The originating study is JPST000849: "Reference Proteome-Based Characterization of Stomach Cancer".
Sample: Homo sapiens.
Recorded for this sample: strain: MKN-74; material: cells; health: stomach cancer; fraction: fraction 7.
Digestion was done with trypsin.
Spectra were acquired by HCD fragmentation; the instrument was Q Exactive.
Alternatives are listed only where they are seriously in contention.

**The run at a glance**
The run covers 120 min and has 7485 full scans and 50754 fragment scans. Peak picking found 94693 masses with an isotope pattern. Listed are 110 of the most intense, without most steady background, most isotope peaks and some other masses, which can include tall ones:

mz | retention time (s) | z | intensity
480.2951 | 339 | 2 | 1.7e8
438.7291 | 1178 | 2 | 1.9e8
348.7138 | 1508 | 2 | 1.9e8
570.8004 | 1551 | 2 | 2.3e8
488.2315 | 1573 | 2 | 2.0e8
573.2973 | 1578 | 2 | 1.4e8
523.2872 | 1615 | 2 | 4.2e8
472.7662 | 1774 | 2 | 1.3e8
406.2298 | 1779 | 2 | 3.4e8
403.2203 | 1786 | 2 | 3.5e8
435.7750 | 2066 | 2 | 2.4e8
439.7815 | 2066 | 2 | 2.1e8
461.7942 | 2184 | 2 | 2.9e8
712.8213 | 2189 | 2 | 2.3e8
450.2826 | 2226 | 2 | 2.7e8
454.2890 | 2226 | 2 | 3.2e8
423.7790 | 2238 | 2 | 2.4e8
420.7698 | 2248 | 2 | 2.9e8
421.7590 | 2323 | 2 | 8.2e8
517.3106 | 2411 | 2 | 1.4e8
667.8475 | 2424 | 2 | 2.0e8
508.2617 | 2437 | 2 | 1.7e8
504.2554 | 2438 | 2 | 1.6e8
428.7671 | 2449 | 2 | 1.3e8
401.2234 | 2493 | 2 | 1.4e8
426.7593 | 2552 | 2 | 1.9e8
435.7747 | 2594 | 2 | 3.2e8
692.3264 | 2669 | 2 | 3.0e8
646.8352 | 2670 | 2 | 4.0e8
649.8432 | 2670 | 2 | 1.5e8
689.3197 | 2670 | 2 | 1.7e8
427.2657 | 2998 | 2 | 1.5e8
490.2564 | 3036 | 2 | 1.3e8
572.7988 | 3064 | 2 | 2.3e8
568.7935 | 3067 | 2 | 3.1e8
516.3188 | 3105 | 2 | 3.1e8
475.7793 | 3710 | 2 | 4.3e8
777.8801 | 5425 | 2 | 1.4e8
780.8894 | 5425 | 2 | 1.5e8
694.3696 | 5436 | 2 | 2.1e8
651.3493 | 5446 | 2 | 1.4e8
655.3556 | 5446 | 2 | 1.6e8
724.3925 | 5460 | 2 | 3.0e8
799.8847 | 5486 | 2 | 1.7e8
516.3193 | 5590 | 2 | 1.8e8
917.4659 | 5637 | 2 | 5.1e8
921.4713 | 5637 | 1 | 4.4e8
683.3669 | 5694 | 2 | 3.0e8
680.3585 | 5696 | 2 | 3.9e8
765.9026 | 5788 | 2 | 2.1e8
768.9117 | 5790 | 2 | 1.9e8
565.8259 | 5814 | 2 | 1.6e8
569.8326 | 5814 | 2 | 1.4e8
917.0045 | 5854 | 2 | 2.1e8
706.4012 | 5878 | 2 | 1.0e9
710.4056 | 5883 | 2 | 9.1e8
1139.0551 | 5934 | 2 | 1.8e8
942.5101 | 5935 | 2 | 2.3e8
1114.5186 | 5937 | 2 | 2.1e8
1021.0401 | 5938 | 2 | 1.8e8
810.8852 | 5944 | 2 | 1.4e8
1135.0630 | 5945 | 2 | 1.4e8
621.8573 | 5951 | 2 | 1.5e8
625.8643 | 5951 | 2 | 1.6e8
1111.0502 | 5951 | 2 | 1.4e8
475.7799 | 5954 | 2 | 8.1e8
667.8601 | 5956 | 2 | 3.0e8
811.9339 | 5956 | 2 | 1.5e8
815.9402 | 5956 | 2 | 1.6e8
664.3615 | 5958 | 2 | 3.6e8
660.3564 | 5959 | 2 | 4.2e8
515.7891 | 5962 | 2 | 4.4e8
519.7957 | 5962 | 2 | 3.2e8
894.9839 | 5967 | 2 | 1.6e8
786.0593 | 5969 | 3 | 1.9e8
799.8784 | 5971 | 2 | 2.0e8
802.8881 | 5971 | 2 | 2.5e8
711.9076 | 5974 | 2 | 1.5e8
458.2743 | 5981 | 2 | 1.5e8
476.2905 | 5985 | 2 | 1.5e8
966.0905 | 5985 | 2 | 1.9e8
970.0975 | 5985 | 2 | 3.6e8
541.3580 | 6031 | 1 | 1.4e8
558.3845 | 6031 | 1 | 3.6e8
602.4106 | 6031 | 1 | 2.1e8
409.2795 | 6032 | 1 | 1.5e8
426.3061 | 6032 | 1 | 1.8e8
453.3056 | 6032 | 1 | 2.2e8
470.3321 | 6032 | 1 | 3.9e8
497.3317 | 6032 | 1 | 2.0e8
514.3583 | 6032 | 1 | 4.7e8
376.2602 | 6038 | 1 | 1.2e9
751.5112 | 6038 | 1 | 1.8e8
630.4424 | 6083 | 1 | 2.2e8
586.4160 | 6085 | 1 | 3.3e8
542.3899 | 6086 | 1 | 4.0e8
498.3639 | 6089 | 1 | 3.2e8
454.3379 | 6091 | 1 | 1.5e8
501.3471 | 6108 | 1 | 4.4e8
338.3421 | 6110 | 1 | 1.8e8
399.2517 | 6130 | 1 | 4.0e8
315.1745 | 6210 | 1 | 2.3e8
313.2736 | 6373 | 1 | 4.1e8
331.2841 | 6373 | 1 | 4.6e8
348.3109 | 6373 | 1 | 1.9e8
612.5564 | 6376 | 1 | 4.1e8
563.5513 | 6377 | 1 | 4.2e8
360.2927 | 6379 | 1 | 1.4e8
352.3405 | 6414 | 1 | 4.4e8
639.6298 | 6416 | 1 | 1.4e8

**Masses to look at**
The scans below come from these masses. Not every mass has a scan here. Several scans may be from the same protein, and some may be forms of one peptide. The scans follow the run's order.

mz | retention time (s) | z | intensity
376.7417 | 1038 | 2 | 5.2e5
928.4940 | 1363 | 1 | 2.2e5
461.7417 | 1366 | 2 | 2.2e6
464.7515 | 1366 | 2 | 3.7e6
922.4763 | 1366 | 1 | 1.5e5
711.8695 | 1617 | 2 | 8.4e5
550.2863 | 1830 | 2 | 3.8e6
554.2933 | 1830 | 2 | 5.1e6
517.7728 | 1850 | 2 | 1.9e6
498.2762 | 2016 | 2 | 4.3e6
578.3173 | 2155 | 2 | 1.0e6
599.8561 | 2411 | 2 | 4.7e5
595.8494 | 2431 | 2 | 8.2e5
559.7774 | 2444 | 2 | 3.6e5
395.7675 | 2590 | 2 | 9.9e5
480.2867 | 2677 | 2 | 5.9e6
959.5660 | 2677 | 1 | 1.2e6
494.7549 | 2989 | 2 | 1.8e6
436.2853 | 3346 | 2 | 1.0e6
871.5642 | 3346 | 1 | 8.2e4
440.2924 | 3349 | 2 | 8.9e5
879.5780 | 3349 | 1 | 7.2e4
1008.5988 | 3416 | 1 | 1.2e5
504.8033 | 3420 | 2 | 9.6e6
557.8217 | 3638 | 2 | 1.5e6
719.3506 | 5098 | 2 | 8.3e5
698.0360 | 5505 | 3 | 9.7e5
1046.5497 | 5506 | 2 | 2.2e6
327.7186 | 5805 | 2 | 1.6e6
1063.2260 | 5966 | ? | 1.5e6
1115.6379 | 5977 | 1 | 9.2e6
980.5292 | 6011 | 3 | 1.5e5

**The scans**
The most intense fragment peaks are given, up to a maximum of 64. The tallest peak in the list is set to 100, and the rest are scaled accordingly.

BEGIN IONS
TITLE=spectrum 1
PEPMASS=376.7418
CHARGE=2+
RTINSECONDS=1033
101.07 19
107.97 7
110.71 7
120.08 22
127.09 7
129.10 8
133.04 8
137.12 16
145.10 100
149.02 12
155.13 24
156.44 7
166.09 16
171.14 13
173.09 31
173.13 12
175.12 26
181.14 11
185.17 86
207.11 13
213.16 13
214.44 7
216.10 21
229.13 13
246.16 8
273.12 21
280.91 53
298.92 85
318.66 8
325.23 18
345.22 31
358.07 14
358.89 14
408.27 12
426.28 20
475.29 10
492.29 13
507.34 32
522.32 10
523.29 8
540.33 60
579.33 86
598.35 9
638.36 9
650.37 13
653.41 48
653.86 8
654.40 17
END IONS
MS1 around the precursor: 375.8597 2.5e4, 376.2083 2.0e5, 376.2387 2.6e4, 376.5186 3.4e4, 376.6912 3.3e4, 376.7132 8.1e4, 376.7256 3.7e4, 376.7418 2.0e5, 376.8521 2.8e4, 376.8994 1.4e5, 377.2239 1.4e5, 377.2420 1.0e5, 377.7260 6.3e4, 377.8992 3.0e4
Candidate: unknown

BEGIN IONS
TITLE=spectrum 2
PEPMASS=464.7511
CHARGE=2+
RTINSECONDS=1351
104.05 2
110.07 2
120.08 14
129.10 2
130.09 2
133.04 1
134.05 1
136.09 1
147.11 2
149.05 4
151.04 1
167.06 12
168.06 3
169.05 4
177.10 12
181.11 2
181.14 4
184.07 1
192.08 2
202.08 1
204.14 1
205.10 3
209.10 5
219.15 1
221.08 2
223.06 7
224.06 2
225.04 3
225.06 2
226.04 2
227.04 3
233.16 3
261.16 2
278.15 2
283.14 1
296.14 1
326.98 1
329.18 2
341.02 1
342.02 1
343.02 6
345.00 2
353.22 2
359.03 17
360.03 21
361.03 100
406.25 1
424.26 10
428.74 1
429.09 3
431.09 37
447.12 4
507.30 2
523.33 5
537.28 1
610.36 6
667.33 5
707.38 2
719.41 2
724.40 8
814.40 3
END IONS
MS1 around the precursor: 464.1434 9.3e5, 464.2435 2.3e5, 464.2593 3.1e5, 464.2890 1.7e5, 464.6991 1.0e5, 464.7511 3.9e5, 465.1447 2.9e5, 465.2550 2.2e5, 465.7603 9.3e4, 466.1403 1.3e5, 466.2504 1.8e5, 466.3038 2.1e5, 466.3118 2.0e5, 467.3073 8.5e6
Candidate: GFNSVATAR[Label:13C(6)]
Chance of being right: 90%
Assigned peaks: imm. F at 120.08, a2+ at 177.10, y4+ at 424.26, y7+ at 724.40, y6+ at 610.36, y5+ at 523.33, y1+ at 181.14, b2+ at 205.10, y7-NH3+ at 707.38, y3+ at 353.22, y4-H2O+ at 406.25

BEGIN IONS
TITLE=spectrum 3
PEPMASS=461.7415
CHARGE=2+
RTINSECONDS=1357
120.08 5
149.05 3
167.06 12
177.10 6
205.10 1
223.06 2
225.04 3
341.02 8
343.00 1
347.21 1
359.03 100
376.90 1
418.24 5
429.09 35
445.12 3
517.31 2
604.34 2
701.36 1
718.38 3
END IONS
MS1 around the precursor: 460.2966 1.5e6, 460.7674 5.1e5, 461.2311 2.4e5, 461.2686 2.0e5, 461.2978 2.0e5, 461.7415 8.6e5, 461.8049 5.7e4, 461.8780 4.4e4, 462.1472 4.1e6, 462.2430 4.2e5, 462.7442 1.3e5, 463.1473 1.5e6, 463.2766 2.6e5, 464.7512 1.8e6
Compared with scan 2, this peptide measures about 6.02 Da lighter. Recurring here: scan 2's b2+. Moved by the same mass: that scan's y3+ to 347.21, y4+ to 418.24, y5+ to 517.31, y6+ to 604.34, y7+ to 718.38.
Candidate: GFNSVATAR
Chance of being right: 90%
Assigned peaks: a2+ at 177.10, y4+ at 418.24, imm. F at 120.08, y7+ at 718.38, y6+ at 604.34, y5+ at 517.31, b2+ at 205.10, y7-NH3+ at 701.36, y3+ at 347.21

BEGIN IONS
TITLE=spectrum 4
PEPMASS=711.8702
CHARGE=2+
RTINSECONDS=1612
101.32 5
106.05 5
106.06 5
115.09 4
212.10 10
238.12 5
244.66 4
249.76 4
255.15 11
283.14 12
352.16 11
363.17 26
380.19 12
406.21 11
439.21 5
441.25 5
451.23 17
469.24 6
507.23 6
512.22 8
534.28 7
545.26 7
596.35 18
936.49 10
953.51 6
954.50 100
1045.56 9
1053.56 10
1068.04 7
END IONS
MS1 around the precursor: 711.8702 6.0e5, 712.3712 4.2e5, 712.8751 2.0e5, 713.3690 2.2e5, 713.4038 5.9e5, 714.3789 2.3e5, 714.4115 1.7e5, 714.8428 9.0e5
Candidate: GGPASVPSSSPGTSVK[Label:13C(6)15N(2)]
Chance of being right: 90%
Assigned peaks: y10+ at 954.50, y6+ at 596.35, b6-H2O+ at 451.23, b4+ at 283.14, b5-H2O+ at 352.16, a4+ at 255.15, b3+ at 212.10, y11+ at 1053.56, y10-H2O+ at 936.49, b6+ at 469.24, a6+ at 441.25

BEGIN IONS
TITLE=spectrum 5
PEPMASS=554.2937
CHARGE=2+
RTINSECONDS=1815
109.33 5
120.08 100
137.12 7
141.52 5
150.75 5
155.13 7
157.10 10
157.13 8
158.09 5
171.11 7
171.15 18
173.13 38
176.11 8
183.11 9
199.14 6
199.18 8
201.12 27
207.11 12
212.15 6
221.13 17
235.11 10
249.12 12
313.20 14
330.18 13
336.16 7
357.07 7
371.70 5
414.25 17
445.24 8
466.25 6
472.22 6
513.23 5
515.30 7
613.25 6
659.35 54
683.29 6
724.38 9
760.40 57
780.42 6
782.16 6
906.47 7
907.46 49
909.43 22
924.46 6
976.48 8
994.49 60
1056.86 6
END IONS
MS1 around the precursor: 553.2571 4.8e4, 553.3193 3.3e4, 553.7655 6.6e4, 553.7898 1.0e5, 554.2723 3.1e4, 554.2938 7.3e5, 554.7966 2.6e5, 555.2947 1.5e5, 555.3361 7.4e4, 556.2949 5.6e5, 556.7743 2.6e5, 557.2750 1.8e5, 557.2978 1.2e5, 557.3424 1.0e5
Candidate: ISFTGSTTTGK[Label:13C(6)15N(2)]
Chance of being right: 99%
Assigned peaks: imm. F at 120.08, y10+ at 994.49, y8+ at 760.40, y7+ at 659.35, y9+ at 907.46, a2+ at 173.13, b2+ at 201.12, internal-FT-CO at 221.13, y4+ at 414.25, y3+ at 313.20, y7++ at 330.18, internal-FT at 249.12, b2-H2O+ at 183.11, y10-H2O+ at 976.48, y9-H2O++ at 445.24, y1-H2O+ at 137.12, y1+ at 155.13, y5+ at 515.30, internal-SFT at 336.16, y2+ at 212.15, y8-H2O++ at 371.70

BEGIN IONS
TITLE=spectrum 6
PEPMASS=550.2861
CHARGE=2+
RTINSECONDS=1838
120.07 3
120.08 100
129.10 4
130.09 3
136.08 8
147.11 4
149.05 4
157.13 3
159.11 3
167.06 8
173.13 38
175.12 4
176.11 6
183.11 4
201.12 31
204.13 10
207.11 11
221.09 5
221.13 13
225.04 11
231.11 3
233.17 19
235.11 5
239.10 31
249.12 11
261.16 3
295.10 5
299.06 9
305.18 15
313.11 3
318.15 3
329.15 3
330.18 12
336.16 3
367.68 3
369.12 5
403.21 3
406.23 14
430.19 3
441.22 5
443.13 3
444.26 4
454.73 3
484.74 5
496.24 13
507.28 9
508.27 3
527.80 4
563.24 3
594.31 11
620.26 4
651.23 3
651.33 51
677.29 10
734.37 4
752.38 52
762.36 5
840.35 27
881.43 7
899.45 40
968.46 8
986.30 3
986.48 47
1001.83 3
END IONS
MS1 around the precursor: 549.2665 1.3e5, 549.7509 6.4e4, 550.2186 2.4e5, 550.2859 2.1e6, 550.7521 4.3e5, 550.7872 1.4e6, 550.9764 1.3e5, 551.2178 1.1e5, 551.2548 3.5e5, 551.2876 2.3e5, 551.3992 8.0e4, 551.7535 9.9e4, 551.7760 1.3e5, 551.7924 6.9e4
Compared with scan 5, this peptide measures about 8.02 Da lighter. Recurring here: that scan's b2+. Moved by the same mass: scan 5's y1+ to 147.11, y2+ to 204.13, y3+ to 305.18, y4+ to 406.23, y5+ to 507.28.
Candidate: ISFTGSTTTGK
Chance of being right: 99%
Assigned peaks: imm. F at 120.08, y8+ at 752.38, y7+ at 651.33, y10+ at 986.48, y9+ at 899.45, a2+ at 173.13, b2+ at 201.12, y3+ at 305.18, y4+ at 406.23, internal-FT-CO at 221.13, b3-H2O+ at 330.18, y6+ at 594.31, internal-SF-CO at 207.11, internal-FT at 249.12, y2+ at 204.13, y5+ at 507.28, y9-H2O+ at 881.43, y10-H2O++ at 484.74, internal-SF at 235.11, y9-H2O++ at 441.22, y1-H2O+ at 129.10, y8-H2O+ at 734.37, y1+ at 147.11, b2-H2O+ at 183.11, internal-FT-H2O at 231.11, y1-NH3+ at 130.09

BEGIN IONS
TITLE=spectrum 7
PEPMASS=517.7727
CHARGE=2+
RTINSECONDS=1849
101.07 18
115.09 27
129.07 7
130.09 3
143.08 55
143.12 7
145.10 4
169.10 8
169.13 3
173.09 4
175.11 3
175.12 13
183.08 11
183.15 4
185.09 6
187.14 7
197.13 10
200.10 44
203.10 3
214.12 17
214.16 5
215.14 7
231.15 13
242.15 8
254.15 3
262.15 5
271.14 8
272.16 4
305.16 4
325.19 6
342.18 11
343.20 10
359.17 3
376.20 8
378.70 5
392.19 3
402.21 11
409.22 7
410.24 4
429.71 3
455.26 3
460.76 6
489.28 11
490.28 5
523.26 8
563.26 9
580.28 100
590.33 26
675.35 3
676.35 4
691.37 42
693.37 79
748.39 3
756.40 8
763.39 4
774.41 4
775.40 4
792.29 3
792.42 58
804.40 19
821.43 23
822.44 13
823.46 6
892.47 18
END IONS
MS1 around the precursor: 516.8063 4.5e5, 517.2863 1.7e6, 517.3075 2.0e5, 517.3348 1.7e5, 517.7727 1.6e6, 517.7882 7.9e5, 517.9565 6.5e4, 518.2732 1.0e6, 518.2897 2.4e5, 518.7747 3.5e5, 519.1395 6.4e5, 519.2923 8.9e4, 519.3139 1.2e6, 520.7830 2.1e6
Candidate: AAAQIGNSFR
Chance of being right: 99%
Assigned peaks: y5+ at 580.28, y6+ at 693.37, b2+ at 143.08, internal-AQ at 200.10, a2+ at 115.09, y7+ at 821.43, y7-NH3+ at 804.40, y8+ at 892.47, imm. Q at 101.07, b3+ at 214.12, y1+ at 175.12, b4+ at 342.18, y7-H2O++ at 402.21, y5-NH3+ at 563.26, internal-QI at 242.15, internal-AAQ at 271.14, y4+ at 523.26, y3+ at 409.22, internal-QI-CO at 214.16, y2-NH3+ at 305.16, b5+ at 455.26, y3-NH3+ at 392.19

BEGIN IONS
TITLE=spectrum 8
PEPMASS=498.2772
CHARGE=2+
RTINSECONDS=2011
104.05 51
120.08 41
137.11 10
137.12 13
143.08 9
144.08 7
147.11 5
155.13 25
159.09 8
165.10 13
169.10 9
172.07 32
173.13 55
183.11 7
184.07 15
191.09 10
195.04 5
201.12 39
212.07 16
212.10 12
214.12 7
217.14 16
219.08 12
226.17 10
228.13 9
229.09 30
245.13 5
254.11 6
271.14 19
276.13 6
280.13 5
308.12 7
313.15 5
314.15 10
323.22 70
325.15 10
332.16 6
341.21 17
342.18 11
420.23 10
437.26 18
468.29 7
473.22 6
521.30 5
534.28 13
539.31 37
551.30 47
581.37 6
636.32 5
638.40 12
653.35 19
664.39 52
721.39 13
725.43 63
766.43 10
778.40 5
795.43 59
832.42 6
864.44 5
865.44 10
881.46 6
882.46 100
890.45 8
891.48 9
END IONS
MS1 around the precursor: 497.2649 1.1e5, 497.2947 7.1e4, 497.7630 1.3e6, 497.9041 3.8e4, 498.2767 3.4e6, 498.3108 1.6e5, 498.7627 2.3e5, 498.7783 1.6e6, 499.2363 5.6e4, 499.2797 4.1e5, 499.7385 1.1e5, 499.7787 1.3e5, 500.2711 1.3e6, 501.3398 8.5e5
Candidate: ISMINNPAK[Label:13C(6)15N(2)]
Chance of being right: 99%
Assigned peaks: y8+ at 882.46, y3+ at 323.22, y7+ at 795.43, a2+ at 173.13, y6+ at 664.39, imm. M at 104.05, y5+ at 551.30, b2+ at 201.12, internal-NN at 229.09, y1+ at 155.13, y4+ at 437.26, internal-MI-CO at 217.14, y1-H2O+ at 137.12, y5-NH3+ at 534.28, internal-SM at 219.08, internal-NP at 212.10, internal-INN at 342.18, internal-SM-CO at 191.09, b3-H2O+ at 314.15, y8-NH3+ at 865.44, y4-NH3+ at 420.23, y2+ at 226.17, internal-PA at 169.10, internal-IN at 228.13, b2-H2O+ at 183.11, b3+ at 332.16, internal-MINN at 473.22, internal-MI at 245.13, y7-NH3+ at 778.40

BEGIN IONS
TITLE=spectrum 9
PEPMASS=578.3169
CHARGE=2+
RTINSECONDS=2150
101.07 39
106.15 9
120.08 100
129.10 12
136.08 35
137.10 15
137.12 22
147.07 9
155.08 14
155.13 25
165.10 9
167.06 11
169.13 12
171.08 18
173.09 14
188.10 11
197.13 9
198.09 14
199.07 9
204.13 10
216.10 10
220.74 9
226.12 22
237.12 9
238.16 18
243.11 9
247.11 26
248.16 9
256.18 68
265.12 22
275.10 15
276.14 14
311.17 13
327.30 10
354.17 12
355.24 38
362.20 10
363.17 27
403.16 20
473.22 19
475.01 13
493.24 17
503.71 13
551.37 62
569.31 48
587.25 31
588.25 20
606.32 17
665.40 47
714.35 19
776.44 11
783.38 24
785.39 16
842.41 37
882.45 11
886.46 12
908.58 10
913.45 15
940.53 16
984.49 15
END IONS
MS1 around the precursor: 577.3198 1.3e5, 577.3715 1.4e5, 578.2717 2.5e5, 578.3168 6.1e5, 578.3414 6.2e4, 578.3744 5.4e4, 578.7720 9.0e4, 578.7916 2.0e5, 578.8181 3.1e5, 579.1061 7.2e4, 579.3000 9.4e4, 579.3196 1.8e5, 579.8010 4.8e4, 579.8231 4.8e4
Candidate: QSFQNPVVTK[Label:13C(6)15N(2)]
Chance of being right: 99%
Assigned peaks: imm. F at 120.08, y2+ at 256.18, y5+ at 551.37, precursor-H2O++ at 569.31, y6+ at 665.40, a1+ at 101.07, y3+ at 355.24, b5-H2O+ at 587.25, b3+ at 363.17, y1+ at 155.13, b7-H2O+ at 783.38, y1-H2O+ at 137.12, b5-NH3+ at 588.25, b4-H2O+ at 473.22, y2-H2O+ at 238.16, y8+ at 940.53, internal-FQ at 276.14, b2-H2O+ at 198.09, internal-NPV at 311.17, internal-PV-CO at 169.13, y7-NH3+ at 776.44, a2+ at 188.10, b8-H2O+ at 882.45, b2+ at 216.10, b2-NH3+ at 199.07, internal-PV at 197.13, internal-QN at 243.11

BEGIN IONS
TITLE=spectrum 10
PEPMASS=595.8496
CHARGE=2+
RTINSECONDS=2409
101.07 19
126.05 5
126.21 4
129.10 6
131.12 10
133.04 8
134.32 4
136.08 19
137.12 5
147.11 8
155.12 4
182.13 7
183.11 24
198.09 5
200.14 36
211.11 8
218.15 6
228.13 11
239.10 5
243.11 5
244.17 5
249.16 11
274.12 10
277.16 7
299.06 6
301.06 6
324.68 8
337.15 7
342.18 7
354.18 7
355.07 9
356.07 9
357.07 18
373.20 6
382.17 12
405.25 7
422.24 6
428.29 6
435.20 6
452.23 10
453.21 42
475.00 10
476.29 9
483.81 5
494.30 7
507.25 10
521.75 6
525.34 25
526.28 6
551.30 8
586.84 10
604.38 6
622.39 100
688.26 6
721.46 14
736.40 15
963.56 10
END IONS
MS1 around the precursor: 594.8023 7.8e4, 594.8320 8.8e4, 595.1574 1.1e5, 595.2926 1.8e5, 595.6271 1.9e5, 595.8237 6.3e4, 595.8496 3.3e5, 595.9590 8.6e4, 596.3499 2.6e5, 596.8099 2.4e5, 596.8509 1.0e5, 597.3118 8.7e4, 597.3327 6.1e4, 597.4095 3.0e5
Candidate: QVGNAVPPPLAK
Chance of being right: 99%
Assigned peaks: y6+ at 622.39, b5-NH3+ at 453.21, a2+ at 200.14, y5+ at 525.34, a1+ at 101.07, y7+ at 721.46, b4-NH3+ at 382.17, b2+ at 228.13, b5-H2O+ at 452.23, precursor-H2O++ at 586.84, y10+ at 963.56, internal-PPPLA at 476.29, b6-H2O+ at 551.30, b2-NH3+ at 211.11, y1+ at 147.11, internal-VGNA at 342.18, internal-PPPL at 405.25, y4+ at 428.29, y2+ at 218.15, y1-H2O+ at 129.10, internal-GNA at 243.11

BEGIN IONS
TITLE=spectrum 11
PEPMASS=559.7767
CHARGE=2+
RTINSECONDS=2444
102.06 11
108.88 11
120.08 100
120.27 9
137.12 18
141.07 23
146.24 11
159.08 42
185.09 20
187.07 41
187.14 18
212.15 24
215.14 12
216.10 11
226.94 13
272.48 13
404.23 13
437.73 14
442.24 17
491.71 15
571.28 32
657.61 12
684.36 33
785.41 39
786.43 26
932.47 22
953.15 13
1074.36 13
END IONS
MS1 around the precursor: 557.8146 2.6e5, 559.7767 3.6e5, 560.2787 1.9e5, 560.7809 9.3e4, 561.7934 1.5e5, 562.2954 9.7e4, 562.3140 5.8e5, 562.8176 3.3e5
Candidate: GEFTIETEGK[Label:13C(6)15N(2)]
Chance of being right: 99%
Assigned peaks: imm. F at 120.08, a2+ at 159.08, b2+ at 187.07, y7+ at 785.41, y6+ at 684.36, y5+ at 571.28, y2+ at 212.15, y8+ at 932.47, y1-H2O+ at 137.12, internal-TI-CO at 187.14, y4+ at 442.24, internal-TI at 215.14, imm. E at 102.06

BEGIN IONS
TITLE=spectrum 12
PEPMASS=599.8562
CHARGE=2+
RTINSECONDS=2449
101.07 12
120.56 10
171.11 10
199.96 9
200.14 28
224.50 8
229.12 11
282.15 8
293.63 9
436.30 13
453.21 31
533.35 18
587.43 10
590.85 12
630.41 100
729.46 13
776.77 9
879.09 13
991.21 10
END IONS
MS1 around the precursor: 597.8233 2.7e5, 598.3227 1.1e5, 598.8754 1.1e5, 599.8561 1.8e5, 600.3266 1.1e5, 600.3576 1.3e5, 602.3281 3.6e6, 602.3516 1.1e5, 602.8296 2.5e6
Compared with scan 10, the neutral mass is about 8.01 Da heavier. Moved by the same mass: scan 10's y4+ to 436.30, y5+ to 533.35, y6+ to 630.41, y7+ to 729.46.
Candidate: QVGNAVPPPLAK[Label:13C(6)15N(2)]
Chance of being right: 90%
Assigned peaks: y6+ at 630.41, b5-NH3+ at 453.21, a2+ at 200.14, y5+ at 533.35, y4+ at 436.30, y7+ at 729.46, a1+ at 101.07, precursor-H2O++ at 590.85, internal-AV at 171.11

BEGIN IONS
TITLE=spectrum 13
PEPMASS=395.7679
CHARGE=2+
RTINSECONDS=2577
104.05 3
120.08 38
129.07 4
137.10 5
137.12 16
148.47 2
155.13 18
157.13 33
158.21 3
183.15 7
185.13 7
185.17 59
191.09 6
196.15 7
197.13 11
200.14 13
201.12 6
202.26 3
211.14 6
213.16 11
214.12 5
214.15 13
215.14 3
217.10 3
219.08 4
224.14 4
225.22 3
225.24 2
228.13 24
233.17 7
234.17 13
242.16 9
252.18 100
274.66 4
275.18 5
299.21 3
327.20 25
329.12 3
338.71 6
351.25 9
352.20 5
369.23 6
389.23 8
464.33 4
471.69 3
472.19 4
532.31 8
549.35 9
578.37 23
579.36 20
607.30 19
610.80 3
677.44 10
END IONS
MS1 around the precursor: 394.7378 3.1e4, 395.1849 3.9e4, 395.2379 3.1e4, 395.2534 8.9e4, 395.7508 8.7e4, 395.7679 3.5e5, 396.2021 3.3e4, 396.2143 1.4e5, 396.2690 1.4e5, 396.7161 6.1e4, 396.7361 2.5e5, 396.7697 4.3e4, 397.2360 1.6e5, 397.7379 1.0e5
Candidate: LVNIVPK[Label:13C(6)15N(2)]
Chance of being right: 99%
Assigned peaks: y2+ at 252.18, a2+ at 185.17, b3+ at 327.20, internal-NI at 228.13, y5+ at 578.37, y1+ at 155.13, y1-H2O+ at 137.12, y2-H2O+ at 234.17, internal-NI-CO at 200.14, b2+ at 213.16, internal-VP at 197.13, y6+ at 677.44, y3+ at 351.25, internal-VN at 214.12, y4+ at 464.33, a3+ at 299.21

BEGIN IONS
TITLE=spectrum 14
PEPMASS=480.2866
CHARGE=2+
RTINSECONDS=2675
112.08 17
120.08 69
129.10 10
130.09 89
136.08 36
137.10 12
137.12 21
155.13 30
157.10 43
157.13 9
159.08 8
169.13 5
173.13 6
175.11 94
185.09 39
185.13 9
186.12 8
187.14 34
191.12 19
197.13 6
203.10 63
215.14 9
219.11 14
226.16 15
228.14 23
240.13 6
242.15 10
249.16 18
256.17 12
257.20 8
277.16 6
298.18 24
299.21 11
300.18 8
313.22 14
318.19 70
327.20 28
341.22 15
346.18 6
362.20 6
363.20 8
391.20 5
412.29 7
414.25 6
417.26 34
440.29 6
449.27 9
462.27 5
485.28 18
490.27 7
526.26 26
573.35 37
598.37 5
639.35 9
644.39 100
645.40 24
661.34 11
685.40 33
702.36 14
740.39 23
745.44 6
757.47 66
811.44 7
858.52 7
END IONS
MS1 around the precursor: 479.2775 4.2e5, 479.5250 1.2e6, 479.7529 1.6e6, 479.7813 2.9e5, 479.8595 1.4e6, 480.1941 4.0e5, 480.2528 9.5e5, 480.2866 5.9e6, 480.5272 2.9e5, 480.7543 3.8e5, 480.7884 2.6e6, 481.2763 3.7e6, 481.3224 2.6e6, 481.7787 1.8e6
Candidate: TITLNVYK[Label:13C(6)15N(2)]
Chance of being right: 99%
Assigned peaks: y5+ at 644.39, y2+ at 318.19, imm. Y at 136.08, a2+ at 187.14, y3+ at 417.26, y1+ at 155.13, internal-LNV at 327.20, b3-H2O+ at 298.18, y1-H2O+ at 137.12, b2+ at 215.14, y2-H2O+ at 300.18, internal-LNVY at 490.27, y7+ at 858.52, y6+ at 745.44, b2-H2O+ at 197.13

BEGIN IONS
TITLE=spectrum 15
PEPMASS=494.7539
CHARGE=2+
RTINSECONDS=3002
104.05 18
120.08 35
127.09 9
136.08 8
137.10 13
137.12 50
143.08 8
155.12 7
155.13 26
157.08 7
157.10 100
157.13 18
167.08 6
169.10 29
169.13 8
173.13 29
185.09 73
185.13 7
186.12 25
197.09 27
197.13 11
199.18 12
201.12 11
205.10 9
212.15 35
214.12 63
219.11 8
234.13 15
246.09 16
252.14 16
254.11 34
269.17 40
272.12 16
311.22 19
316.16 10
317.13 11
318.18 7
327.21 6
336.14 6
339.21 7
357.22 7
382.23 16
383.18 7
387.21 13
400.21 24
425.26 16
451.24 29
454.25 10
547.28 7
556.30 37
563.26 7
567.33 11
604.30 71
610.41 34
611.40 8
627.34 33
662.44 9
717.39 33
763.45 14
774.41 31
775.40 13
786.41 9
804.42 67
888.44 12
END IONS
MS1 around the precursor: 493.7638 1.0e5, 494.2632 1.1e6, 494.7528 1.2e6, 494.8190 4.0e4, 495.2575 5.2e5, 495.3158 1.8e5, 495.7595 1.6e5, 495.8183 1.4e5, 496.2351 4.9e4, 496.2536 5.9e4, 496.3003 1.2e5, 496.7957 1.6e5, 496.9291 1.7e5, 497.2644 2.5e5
Candidate: SPSIGFMNK[Label:13C(6)15N(2)]
Chance of being right: 99%
Assigned peaks: a2+ at 157.10, b2+ at 185.09, y5+ at 604.30, y7+ at 804.42, y1-H2O+ at 137.12, y2+ at 269.17, imm. F at 120.08, b3-H2O+ at 254.11, y6+ at 717.39, y8++ at 451.24, internal-SI-CO at 173.13, y1+ at 155.13, y3+ at 400.21, imm. M at 104.05, b3+ at 272.12, internal-MN at 246.09, y2-NH3+ at 252.14, internal-SI at 201.12, internal-GF at 205.10, y7-H2O+ at 786.41, internal-IGF at 318.18, y4+ at 547.28, y3-NH3+ at 383.18, b2-H2O+ at 167.08, internal-GFM at 336.14

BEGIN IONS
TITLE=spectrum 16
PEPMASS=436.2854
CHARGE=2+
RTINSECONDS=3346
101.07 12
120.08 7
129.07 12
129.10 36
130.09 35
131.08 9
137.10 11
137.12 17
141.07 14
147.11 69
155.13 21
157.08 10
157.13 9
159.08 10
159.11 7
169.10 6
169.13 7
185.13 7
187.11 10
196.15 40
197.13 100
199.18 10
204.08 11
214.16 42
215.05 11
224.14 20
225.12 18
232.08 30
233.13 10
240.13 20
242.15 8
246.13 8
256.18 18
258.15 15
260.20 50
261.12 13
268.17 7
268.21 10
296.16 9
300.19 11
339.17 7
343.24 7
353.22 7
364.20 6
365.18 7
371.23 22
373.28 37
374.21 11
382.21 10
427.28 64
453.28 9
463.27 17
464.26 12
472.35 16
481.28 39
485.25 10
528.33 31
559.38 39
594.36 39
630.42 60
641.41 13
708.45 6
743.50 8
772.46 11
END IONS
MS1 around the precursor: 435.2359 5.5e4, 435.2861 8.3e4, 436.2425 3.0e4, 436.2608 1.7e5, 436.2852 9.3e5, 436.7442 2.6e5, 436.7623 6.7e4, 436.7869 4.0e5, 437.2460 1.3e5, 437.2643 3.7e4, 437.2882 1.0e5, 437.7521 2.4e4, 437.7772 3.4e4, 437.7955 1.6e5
Candidate: QLASVILK
Chance of being right: 99%
Assigned peaks: y1+ at 147.11, precursor-H2O++ at 427.28, y6+ at 630.42, y2+ at 260.20, a2+ at 214.16, b5-H2O+ at 481.28, b6-H2O+ at 594.36, y5+ at 559.38, y3+ at 373.28, y1-H2O+ at 129.10, y1-NH3+ at 130.09, internal-LASV at 371.23, internal-ASV-H2O at 240.13, b2-H2O+ at 224.14, b2-NH3+ at 225.12, y4+ at 472.35, internal-ASV at 258.15, internal-AS-H2O at 141.07, a1+ at 101.07, internal-SVI at 300.19, internal-AS at 159.08, internal-SV at 187.11, b4-H2O+ at 382.21, internal-AS-CO at 131.08, b3-NH3+ at 296.16, internal-LA-CO at 157.13, y7+ at 743.50, b2+ at 242.15, internal-LA at 185.13, internal-SV-CO at 159.11, internal-SV-H2O at 169.10

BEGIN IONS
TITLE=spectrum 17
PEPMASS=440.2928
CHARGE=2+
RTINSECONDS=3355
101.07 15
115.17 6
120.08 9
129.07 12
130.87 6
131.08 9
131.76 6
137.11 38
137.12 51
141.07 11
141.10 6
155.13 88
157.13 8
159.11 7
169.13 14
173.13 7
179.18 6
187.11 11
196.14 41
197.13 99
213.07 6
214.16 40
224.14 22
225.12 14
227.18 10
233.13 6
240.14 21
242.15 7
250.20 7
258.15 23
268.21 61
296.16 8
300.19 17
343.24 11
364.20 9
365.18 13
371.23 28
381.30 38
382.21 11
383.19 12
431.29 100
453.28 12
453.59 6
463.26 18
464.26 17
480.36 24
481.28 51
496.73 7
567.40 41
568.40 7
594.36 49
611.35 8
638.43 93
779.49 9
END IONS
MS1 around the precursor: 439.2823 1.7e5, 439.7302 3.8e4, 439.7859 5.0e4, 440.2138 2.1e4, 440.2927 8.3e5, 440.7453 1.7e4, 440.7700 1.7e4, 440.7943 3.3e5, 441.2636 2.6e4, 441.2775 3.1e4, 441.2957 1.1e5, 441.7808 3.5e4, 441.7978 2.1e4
Against scan 16, the neutral mass is about 8.01 Da heavier. Shared peaks include scan 16's b2+. Moved by the same mass: scan 16's y1+ to 155.13, y2+ to 268.21, y3+ to 381.30, y4+ to 480.36, y5+ to 567.40.
Candidate: QLASVILK[Label:13C(6)15N(2)]
Chance of being right: 99%
Assigned peaks: precursor-H2O++ at 431.29, y6+ at 638.43, y1+ at 155.13, y2+ at 268.21, b5-H2O+ at 481.28, y1-H2O+ at 137.12, b6-H2O+ at 594.36, y5+ at 567.40, a2+ at 214.16, y3+ at 381.30, internal-LASV at 371.23, y4+ at 480.36, internal-ASV at 258.15, b2-H2O+ at 224.14, internal-ASV-H2O at 240.14, internal-SVI at 300.19, a1+ at 101.07, b2-NH3+ at 225.12, b4-NH3+ at 383.19, internal-SV at 187.11, b4-H2O+ at 382.21, internal-IL at 227.18, b3-NH3+ at 296.16, internal-SV-CO at 159.11, b2+ at 242.15, y2-H2O+ at 250.20

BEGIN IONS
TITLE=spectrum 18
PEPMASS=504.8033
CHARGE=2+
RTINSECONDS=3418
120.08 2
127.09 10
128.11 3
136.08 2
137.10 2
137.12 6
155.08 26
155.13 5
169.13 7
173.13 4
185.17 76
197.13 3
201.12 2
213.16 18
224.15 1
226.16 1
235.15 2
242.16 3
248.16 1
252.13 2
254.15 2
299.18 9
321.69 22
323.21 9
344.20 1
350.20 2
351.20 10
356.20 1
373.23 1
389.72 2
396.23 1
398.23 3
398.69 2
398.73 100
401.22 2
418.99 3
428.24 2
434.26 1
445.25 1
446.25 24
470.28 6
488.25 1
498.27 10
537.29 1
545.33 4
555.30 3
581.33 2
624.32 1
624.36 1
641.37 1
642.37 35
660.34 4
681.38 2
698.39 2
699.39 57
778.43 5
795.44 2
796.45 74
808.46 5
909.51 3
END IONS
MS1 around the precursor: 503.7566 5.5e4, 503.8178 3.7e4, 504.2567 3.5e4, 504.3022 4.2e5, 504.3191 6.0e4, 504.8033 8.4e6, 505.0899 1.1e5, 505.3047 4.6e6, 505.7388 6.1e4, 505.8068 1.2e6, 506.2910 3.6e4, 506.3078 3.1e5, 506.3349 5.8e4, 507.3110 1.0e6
Candidate: LVPGPVFGSK[Label:13C(6)15N(2)]
Chance of being right: 99%
Assigned peaks: y8++ at 398.73, a2+ at 185.17, y8+ at 796.45, y7+ at 699.39, y6+ at 642.37, internal-PG at 155.08, y4+ at 446.25, y6++ at 321.69, b2+ at 213.16, internal-VPGP at 351.20, internal-PG-CO at 127.09, internal-PGPVF at 498.27, y3+ at 299.18, internal-VP-CO at 169.13, y1-H2O+ at 137.12, y1+ at 155.13, y8-H2O+ at 778.43, internal-VP at 197.13, y2+ at 242.16, internal-PGPVFG at 555.30, internal-PGP at 252.13, internal-VPG at 254.15, y7-H2O+ at 681.38, y8-H2O++ at 389.72, y7++ at 350.20, imm. F at 120.08, y4-H2O+ at 428.24, internal-GPVF at 401.22, y2-H2O+ at 224.15, internal-PVF at 344.20, y6-H2O+ at 624.36, internal-PVFGS at 488.25

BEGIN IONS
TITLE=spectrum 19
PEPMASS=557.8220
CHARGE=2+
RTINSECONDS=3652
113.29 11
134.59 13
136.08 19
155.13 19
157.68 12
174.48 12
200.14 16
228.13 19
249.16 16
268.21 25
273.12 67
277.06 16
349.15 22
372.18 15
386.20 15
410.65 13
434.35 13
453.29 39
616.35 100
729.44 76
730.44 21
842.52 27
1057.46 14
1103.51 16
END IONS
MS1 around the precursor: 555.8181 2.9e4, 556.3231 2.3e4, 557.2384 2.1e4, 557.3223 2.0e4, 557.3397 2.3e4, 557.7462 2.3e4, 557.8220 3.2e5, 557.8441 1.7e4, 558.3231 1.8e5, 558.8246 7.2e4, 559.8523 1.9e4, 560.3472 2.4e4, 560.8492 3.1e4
Candidate: ASNLLYGQLK[Label:13C(6)15N(2)]
Chance of being right: 99%
Assigned peaks: y5+ at 616.35, y6+ at 729.44, b3+ at 273.12, y4+ at 453.29, y7+ at 842.52, y2+ at 268.21, internal-YGQ at 349.15, y1+ at 155.13, internal-NL at 228.13, imm. Y at 136.08, internal-NL-CO at 200.14, b4+ at 386.20

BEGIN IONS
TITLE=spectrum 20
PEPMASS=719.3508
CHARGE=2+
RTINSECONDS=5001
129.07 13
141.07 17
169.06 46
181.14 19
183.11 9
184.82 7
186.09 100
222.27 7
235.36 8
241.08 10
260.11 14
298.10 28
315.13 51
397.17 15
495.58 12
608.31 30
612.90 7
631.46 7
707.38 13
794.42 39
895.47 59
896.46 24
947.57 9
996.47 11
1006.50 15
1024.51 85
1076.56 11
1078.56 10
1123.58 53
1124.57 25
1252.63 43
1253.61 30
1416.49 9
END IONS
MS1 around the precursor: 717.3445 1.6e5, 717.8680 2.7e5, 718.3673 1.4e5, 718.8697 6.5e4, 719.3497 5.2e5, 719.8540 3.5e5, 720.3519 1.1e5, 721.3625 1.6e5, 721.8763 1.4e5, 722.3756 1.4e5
Candidate: GQEVETSVTYYR[Label:13C(6)]
Chance of being right: 99%
Assigned peaks: b2+ at 186.09, y8+ at 1024.51, y7+ at 895.47, y9+ at 1123.58, b3+ at 315.13, b2-NH3+ at 169.06, y10+ at 1252.63, y6+ at 794.42, y4+ at 608.31, b3-NH3+ at 298.10, y1+ at 181.14, b4-NH3+ at 397.17, y8-H2O+ at 1006.50, y5+ at 707.38

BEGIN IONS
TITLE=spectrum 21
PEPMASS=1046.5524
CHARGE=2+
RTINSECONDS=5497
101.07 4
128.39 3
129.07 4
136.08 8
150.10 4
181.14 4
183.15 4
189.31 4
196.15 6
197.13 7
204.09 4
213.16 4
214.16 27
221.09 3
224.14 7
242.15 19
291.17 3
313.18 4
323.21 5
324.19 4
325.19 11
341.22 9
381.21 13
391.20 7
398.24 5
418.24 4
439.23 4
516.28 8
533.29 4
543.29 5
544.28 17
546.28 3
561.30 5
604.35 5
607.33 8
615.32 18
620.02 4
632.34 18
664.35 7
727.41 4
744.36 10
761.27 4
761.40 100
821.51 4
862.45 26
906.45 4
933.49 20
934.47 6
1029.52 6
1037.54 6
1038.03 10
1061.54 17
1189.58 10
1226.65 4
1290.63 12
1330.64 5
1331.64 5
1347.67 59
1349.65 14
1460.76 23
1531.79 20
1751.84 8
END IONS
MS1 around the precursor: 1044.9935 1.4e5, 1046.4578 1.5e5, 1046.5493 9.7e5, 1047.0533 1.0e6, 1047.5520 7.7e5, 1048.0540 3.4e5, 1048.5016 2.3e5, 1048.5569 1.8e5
Candidate: QIVGYAIGTQQATPGPANSGR[Label:13C(6)]
Chance of being right: 99%
Assigned peaks: y8+ at 761.40, y14+ at 1347.67, a2+ at 214.16, y9+ at 862.45, y15+ at 1460.76, y10+ at 933.49, y16+ at 1531.79, b2+ at 242.15, b6-NH3+ at 615.32, b6+ at 632.34, b5-NH3+ at 544.28, y11+ at 1061.54, b4-NH3+ at 381.21, y3+ at 325.19, y8-NH3+ at 744.36, precursor-NH3++ at 1038.03, b3+ at 341.22, y6+ at 607.33, imm. Y at 136.08, b2-H2O+ at 224.14, y7+ at 664.35, internal-VGYA at 391.20, precursor-H2O++ at 1037.54, b4+ at 398.24, b3-H2O+ at 323.21, b5-H2O+ at 543.29, y14-NH3+ isotope at 1331.64, y14-NH3+ at 1330.64, b5+ at 561.30, a6+ at 604.35, internal-IV at 213.16, a1+ at 101.07, b7-H2O+ at 727.41, b3-NH3+ at 324.19, y4+ at 439.23, y1+ at 181.14, internal-GY at 221.09

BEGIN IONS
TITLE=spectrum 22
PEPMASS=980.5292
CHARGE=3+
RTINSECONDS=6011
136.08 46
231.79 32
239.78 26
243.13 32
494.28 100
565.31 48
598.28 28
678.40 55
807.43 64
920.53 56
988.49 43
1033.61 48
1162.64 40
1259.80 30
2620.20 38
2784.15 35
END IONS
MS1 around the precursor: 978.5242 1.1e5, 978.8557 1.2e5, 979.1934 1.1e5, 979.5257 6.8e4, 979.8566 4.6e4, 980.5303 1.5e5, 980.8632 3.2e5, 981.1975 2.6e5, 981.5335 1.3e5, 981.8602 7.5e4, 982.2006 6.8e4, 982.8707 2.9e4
Candidate: VGAGAPVYMAAVLEYLTAEILELAGNAAR[Label:13C(6)]
Chance of being right: 90%
Assigned peaks: y5+ at 494.28, y8+ at 807.43, y9+ at 920.53, y7+ at 678.40, y6+ at 565.31, y10+ at 1033.61, imm. Y at 136.08, b11+ at 988.49, y11+ at 1162.64, internal-LE at 243.13

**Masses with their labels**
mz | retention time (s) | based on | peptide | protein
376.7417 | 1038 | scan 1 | unlabelled | -
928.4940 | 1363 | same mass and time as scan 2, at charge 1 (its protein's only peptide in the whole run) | GFNSVATAR[Label:13C(6)] | EPHX1 (rests on one peptide)
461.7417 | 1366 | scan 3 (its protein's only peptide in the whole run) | GFNSVATAR | EPHX1 (rests on one peptide)
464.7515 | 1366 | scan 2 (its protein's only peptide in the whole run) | GFNSVATAR[Label:13C(6)] | EPHX1 (rests on one peptide)
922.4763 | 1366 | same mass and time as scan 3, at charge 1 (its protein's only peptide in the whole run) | GFNSVATAR | EPHX1 (rests on one peptide)
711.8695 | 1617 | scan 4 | GGPASVPSSSPGTSVK[Label:13C(6)15N(2)] | DYNC1LI2
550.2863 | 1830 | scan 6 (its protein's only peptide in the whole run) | ISFTGSTTTGK | ALDH5A1 (rests on one peptide)
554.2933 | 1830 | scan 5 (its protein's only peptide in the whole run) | ISFTGSTTTGK[Label:13C(6)15N(2)] | ALDH5A1 (rests on one peptide)
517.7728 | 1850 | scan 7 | AAAQIGNSFR | GARS1
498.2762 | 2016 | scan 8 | ISMINNPAK[Label:13C(6)15N(2)] | UGGT1
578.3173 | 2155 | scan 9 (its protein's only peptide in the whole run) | QSFQNPVVTK[Label:13C(6)15N(2)] | RNF113A (rests on one peptide)
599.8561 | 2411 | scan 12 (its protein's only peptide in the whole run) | QVGNAVPPPLAK[Label:13C(6)15N(2)] | DNMT1 (rests on one peptide)
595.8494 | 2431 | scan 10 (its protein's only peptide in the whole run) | QVGNAVPPPLAK | DNMT1 (rests on one peptide)
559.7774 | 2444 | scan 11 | GEFTIETEGK[Label:13C(6)15N(2)] | GARS1
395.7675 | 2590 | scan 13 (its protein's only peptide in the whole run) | LVNIVPK[Label:13C(6)15N(2)] | PPHLN1 (rests on one peptide)
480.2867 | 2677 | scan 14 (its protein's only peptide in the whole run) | TITLNVYK[Label:13C(6)15N(2)] | CLEC16A (rests on one peptide)
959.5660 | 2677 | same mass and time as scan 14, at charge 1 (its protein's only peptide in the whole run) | TITLNVYK[Label:13C(6)15N(2)] | CLEC16A (rests on one peptide)
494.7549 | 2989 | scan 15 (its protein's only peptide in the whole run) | SPSIGFMNK[Label:13C(6)15N(2)] | UBE2H (rests on one peptide)
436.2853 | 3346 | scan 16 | QLASVILK | IPO9
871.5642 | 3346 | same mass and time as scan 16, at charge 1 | QLASVILK | IPO9
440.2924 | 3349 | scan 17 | QLASVILK[Label:13C(6)15N(2)] | IPO9
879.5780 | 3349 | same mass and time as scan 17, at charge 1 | QLASVILK[Label:13C(6)15N(2)] | IPO9
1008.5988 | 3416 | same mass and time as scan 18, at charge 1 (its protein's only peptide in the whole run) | LVPGPVFGSK[Label:13C(6)15N(2)] | LMAN2 (rests on one peptide)
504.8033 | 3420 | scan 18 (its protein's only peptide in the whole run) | LVPGPVFGSK[Label:13C(6)15N(2)] | LMAN2 (rests on one peptide)
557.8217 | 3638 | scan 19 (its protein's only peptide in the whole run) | ASNLLYGQLK[Label:13C(6)15N(2)] | DNAJC10 (rests on one peptide)
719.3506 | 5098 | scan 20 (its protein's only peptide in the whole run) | GQEVETSVTYYR[Label:13C(6)] | CYB5B (rests on one peptide)
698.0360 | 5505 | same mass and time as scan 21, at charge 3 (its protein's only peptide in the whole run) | QIVGYAIGTQQATPGPANSGR[Label:13C(6)] | CEACAM1 (rests on one peptide)
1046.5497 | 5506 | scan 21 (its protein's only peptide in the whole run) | QIVGYAIGTQQATPGPANSGR[Label:13C(6)] | CEACAM1 (rests on one peptide)
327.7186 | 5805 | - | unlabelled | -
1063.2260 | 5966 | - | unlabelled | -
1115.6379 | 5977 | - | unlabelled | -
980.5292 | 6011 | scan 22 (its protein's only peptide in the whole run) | VGAGAPVYMAAVLEYLTAEILELAGNAAR[Label:13C(6)] | H2AC18 (or a close relative) (rests on one peptide)

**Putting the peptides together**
- Scans 7 and 11: 2 peptides of Glycine--tRNA ligase (GARS1, P41250). These scans cover residues 322-331 and 538-547 of its 739 residues.